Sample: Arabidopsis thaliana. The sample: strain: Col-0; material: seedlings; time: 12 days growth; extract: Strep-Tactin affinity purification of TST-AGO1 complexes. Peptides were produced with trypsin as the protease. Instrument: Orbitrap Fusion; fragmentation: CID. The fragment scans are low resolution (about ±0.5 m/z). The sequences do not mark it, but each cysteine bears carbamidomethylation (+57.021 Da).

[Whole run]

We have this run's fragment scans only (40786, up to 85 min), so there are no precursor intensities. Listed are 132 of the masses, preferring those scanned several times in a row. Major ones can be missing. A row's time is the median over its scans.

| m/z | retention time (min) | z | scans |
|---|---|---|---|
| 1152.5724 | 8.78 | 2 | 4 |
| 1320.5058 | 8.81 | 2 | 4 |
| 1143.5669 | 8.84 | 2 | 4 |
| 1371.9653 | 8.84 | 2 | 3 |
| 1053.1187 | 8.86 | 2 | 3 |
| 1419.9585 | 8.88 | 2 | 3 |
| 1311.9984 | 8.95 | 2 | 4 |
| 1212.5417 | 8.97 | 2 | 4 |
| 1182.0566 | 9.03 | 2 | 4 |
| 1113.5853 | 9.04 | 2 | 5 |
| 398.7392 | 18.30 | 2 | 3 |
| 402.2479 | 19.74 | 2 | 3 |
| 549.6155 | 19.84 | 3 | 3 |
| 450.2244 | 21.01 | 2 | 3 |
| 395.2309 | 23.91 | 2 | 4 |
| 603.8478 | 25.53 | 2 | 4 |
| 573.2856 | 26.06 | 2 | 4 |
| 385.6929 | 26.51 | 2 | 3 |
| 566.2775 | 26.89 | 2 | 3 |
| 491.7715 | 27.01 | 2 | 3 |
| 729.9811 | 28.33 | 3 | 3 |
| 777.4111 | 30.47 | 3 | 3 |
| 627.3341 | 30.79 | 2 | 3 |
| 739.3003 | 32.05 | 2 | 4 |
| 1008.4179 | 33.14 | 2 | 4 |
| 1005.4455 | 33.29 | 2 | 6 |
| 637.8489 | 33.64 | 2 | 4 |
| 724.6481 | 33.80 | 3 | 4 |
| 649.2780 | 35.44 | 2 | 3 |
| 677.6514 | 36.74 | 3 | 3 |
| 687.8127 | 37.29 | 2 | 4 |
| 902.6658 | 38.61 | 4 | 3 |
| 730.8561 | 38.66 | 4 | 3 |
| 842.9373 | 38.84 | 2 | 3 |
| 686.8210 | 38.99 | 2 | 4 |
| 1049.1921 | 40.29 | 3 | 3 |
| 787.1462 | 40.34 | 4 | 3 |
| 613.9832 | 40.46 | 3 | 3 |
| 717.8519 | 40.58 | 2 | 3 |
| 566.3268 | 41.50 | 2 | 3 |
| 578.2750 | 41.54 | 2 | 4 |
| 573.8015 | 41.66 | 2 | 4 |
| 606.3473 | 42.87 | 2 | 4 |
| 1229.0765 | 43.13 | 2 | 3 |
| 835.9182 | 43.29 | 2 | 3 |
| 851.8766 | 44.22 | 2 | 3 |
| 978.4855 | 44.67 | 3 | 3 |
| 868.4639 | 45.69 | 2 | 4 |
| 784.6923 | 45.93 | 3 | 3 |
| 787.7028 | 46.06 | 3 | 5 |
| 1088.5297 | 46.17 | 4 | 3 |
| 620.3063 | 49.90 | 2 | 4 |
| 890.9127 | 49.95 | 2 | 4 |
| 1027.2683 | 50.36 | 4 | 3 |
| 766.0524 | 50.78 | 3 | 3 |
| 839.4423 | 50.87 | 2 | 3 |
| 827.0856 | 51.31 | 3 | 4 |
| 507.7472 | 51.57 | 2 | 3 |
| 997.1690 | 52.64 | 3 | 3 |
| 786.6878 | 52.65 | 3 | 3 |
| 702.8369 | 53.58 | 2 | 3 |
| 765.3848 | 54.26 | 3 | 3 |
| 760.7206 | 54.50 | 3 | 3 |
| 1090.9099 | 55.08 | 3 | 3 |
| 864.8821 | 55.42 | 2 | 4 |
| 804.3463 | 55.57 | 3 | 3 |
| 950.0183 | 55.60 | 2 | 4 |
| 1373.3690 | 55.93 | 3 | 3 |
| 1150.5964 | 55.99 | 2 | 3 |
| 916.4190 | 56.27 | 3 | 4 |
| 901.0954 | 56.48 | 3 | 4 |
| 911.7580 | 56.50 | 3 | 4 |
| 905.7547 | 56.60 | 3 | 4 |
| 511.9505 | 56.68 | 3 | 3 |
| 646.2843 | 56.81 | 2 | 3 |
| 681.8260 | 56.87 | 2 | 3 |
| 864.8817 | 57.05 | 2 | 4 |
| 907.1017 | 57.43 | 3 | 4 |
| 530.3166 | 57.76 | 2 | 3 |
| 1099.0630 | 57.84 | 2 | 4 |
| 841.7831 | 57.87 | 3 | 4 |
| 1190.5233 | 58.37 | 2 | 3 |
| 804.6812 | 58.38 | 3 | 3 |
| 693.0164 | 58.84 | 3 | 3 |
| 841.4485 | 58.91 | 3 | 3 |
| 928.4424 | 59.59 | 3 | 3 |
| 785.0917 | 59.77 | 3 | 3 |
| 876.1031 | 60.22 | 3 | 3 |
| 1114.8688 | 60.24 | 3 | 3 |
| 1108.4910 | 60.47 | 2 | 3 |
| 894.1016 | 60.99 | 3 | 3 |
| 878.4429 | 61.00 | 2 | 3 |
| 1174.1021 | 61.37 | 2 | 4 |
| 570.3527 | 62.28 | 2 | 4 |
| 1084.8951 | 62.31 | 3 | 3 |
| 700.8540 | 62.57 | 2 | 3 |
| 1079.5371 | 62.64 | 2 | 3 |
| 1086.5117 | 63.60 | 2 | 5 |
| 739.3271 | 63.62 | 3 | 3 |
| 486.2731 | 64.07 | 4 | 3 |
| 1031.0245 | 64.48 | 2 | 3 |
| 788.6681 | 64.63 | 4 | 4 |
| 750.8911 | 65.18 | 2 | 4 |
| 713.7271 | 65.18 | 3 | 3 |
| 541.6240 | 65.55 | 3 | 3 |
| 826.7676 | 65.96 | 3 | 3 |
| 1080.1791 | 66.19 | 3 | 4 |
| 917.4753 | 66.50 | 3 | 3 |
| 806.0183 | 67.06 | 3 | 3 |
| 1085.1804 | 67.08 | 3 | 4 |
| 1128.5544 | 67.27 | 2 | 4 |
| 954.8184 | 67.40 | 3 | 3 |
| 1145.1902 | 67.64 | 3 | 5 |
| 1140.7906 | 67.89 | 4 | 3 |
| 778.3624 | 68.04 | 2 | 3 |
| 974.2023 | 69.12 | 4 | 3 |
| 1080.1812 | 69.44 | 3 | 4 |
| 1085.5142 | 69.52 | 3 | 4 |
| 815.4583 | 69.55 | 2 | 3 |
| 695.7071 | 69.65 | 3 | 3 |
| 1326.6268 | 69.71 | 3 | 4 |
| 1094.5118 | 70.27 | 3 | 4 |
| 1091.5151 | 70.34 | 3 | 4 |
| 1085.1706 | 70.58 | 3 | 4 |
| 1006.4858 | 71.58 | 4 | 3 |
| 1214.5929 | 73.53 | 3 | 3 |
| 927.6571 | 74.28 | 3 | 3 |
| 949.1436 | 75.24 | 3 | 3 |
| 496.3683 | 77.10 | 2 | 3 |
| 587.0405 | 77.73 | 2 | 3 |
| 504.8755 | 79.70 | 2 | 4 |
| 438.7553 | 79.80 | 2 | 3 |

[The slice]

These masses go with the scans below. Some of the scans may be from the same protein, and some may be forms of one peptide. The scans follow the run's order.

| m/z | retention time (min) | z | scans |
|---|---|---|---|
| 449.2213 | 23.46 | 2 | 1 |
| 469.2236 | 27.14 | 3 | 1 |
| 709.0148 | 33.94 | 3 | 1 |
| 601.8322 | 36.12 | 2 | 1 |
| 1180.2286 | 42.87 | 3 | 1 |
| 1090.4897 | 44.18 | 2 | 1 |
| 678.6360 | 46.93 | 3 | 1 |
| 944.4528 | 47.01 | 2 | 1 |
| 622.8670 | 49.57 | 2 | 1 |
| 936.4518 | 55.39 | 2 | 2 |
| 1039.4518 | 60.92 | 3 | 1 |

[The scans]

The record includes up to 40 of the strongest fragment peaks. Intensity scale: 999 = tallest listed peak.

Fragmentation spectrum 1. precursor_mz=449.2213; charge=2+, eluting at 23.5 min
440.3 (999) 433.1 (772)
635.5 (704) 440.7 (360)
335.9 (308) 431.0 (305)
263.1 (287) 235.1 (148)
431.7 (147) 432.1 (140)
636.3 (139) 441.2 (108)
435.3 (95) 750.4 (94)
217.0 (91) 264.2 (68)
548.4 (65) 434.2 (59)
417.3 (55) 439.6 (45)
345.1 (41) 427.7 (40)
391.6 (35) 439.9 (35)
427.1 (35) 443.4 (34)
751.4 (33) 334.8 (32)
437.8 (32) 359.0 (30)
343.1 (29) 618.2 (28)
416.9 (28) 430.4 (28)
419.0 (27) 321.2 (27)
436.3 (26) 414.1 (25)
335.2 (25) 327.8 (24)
Possible peptides:
- FDSINSSK (high, 99%)
Matched peaks:
y3 321.2
y4 435.3
y5 548.4
y6 635.5
y7 750.4
b2 263.1
b7 751.4
y4-H2O 417.3
a2 235.1
parent-H2O²⁺ 440.3
y4+i 436.3
y6+i 636.3

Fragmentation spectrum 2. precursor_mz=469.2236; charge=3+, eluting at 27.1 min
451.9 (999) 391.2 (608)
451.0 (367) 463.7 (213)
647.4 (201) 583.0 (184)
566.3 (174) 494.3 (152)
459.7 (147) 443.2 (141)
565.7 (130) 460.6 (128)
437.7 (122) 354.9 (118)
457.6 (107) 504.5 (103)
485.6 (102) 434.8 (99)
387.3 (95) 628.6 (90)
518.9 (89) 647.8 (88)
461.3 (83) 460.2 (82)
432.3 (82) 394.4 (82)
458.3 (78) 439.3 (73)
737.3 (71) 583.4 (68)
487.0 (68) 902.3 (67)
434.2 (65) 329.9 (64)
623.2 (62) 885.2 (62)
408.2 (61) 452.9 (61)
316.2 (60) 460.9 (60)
Possible peptides:
- CDNRLNEISER (high, 98%)
Matched peaks:
y3 391.2
y4 504.5
y9²⁺ 565.7
y10²⁺ 623.2
b6²⁺ 387.3
b7 902.3
b7²⁺ 451.9

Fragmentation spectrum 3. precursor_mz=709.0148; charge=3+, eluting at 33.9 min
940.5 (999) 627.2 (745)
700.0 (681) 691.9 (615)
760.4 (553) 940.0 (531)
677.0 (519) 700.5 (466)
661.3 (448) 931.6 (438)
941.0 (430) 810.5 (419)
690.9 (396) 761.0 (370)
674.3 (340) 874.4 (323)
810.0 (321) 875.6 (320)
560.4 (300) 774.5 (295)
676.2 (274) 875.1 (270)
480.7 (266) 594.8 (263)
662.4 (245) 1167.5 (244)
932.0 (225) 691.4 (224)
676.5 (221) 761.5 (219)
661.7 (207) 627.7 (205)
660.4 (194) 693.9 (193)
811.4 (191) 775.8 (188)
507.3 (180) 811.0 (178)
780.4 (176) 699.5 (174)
Possible peptides:
- VFMEVDSDKDGKITGEQAR (high, 99%)
Matched peaks:
y5 560.4
y6 661.3
y7 774.5
y9²⁺ 480.7
y14²⁺ 760.4
y15²⁺ 810.0
y16²⁺ 874.4
y17²⁺ 940.0
y17³⁺ 627.2
b4 507.3
b12²⁺ 676.5
y13-H2O²⁺ 693.9
a7 780.4

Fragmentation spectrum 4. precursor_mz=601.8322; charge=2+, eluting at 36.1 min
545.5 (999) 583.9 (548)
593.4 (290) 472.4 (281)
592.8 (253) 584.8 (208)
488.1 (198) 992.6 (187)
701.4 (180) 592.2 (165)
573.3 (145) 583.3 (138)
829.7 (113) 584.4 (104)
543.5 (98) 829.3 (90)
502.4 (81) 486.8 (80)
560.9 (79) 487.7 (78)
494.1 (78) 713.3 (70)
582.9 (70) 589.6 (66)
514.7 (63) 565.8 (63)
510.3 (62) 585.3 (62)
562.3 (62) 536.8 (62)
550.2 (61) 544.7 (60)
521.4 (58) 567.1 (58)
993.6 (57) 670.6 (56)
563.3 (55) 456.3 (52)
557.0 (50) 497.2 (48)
Possible peptides:
- IPYQQTPLSR (high, 99%)
Matched peaks:
y4 472.4
y5 573.3
y6 701.4
y7 829.7
y8 992.6
y9²⁺ 545.5
b4 502.4
y8-H2O²⁺ 488.1
b6-H2O 713.3
parent-H2O²⁺ 592.8
y8+i 993.6

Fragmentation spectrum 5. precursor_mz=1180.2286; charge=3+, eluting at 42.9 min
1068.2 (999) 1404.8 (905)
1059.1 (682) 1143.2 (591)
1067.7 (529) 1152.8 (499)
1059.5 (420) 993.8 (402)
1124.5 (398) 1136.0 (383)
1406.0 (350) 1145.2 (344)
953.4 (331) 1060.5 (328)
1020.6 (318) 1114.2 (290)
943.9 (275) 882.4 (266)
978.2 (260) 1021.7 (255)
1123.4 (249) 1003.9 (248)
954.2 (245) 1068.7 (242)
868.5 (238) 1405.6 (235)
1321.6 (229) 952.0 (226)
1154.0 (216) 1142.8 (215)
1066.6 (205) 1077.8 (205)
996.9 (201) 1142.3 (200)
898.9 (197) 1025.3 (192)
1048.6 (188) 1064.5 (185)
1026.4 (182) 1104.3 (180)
Possible peptides: unassigned

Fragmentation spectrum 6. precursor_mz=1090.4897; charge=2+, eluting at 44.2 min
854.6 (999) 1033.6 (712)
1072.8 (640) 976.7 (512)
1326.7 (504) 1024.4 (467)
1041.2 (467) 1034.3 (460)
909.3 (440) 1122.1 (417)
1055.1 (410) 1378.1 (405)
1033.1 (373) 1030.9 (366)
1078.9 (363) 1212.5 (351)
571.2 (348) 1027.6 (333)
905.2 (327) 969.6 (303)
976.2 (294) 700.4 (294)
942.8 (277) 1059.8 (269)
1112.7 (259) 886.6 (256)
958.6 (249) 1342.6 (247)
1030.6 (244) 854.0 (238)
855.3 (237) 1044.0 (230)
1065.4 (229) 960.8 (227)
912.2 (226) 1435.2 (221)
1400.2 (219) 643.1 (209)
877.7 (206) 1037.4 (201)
Possible peptides:
- SCYNQQGPLYDPSVSSSYK (fairly high, 90%)
Matched peaks:
y5 571.2
y8 854.6
y9 969.6
y12 1342.6
y13²⁺ 700.4
b11 1326.7
b9-H2O 1030.6

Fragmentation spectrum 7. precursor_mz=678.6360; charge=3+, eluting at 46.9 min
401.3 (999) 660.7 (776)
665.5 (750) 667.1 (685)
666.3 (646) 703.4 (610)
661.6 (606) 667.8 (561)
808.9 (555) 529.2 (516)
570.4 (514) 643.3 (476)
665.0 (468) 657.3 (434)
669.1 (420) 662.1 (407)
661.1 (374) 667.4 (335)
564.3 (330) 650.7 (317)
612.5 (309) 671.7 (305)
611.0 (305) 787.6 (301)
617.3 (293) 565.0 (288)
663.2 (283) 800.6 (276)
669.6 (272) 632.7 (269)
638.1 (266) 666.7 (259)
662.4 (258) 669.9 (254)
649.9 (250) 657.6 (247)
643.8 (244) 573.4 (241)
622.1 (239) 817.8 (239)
Possible peptides:
- FDSFNTSEAGAGFSSQPER (fairly high, 90%)
Matched peaks:
y3 401.3
y4 529.2
y6 703.4
y13²⁺ 662.1
b11²⁺ 564.3
b16²⁺ 817.8

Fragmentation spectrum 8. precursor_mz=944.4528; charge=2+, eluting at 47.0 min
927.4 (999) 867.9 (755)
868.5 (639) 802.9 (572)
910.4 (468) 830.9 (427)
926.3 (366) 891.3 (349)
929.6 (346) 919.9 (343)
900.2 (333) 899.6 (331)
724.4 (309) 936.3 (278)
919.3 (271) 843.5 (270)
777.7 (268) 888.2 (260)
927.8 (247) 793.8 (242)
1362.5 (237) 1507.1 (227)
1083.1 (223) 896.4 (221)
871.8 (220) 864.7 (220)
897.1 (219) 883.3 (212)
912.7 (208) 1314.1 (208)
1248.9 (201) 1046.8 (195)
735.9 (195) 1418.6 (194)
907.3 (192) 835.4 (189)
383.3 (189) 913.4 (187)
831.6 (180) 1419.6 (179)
Possible peptides:
- ALVVSGNGGDM[+15.9949]FSSFQQK (fairly high, 90%)
Matched peaks:
y6 724.4
y13 1418.6
y15²⁺ 802.9
b4 383.3
y15-H2O²⁺ 793.8
y16-H2O²⁺ 843.5
parent-NH3²⁺ 936.3
y13+i 1419.6

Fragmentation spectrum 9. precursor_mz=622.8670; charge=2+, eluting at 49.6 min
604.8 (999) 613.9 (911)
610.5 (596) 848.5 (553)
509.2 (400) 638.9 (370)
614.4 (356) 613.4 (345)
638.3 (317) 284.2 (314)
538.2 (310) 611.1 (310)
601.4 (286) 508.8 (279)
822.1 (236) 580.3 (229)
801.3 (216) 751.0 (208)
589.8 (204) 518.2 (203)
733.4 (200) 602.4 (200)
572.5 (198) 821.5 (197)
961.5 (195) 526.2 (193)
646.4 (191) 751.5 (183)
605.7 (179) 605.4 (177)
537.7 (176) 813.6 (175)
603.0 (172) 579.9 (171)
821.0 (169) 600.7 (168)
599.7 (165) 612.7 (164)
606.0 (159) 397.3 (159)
Possible peptides:
- GILIDSGTVITR (high, 99%)
Matched peaks:
y6 646.4
y7 733.4
y8 848.5
y9 961.5
y10²⁺ 538.2
b3 284.2
b4 397.3
parent-H2O²⁺ 613.9

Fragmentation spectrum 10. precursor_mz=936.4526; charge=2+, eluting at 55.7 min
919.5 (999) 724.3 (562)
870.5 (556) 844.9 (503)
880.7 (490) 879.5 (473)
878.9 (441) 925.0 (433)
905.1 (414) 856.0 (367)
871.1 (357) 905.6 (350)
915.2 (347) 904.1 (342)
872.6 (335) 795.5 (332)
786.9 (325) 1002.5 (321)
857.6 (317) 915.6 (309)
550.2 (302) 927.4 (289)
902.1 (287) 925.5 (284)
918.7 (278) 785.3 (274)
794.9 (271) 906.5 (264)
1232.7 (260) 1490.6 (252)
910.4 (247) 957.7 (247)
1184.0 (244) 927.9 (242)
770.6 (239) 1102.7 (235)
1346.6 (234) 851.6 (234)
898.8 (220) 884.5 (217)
Possible peptides:
- ALVVSGNGGDMFSSFQQK (fairly high, 90%)
Matched peaks:
y4 550.2
y6 724.3
y7 871.1
y8 1002.5
y15²⁺ 794.9
y16²⁺ 844.9
b10 870.5
parent-H2O²⁺ 927.4

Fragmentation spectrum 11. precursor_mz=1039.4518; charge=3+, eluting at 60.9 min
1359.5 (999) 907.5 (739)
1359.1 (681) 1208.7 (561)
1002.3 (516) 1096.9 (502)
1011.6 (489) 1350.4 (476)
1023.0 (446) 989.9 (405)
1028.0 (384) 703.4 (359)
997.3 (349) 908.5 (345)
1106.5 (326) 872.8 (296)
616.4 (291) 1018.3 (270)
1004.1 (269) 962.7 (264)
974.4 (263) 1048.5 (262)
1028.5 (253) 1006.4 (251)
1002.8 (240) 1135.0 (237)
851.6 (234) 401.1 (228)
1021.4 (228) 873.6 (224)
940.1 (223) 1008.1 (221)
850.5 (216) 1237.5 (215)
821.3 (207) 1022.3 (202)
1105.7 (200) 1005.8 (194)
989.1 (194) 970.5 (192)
Relative to scan 7, this peptide measures about 1082.45 Da heavier. The peaks in common include that scan's y3 and y6. Shifted by that mass, divided by the ion's charge: scan 7's b11²⁺ to 1105.7 (b20²⁺ here).
Possible peptides:
- DNNFDSFSRFDSFNTSEAGAGFSSQPER (low, 60%)
Matched peaks:
y3 401.1
y5 616.4
y6 703.4
y7 850.5
y8 907.5
y11 1106.5
b17²⁺ 1006.4
b20²⁺ 1105.7
y8+i 908.5

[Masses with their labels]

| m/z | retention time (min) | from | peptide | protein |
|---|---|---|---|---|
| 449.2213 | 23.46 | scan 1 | FDSINSSK | ATEH1 |
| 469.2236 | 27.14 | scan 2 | CDNRLNEISER | ATEH1 |
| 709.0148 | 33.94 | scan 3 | VFMEVDSDKDGKITGEQAR | ATEH1 |
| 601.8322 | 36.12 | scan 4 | IPYQQTPLSR | hypothetical protein (A0A178U7T2) |
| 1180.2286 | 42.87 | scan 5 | unknown | - |
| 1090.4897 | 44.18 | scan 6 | SCYNQQGPLYDPSVSSSYK | Putative aspartyl protease (Q8L9B3) |
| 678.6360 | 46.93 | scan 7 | FDSFNTSEAGAGFSSQPER | ATEH1 |
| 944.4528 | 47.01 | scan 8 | ALVVSGNGGDM[+15.9949]FSSFQQK | ATEH1 |
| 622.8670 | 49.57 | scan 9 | GILIDSGTVITR | Putative aspartyl protease (Q8L9B3) |
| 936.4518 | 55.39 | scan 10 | ALVVSGNGGDMFSSFQQK | ATEH1 |
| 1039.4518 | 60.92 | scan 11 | DNNFDSFSRFDSFNTSEAGAGFSSQPER (uncertain) | ATEH1, if the peptide is right |

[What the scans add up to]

- Scans 1, 2, 3, 7, 8 and 10: 5 peptides of Calcium-binding EF hand family protein (ATEH1, Q9LM78). These scans cover residues 246-263, 366-384, 572-582, 898-916 and 920-927 of its 1019 residues. Scan 11 may belong here too.
- Scans 6 and 9: 2 peptides of Putative aspartyl protease (Q8L9B3). These scans cover residues 166-184 and 355-366 of its 484 residues.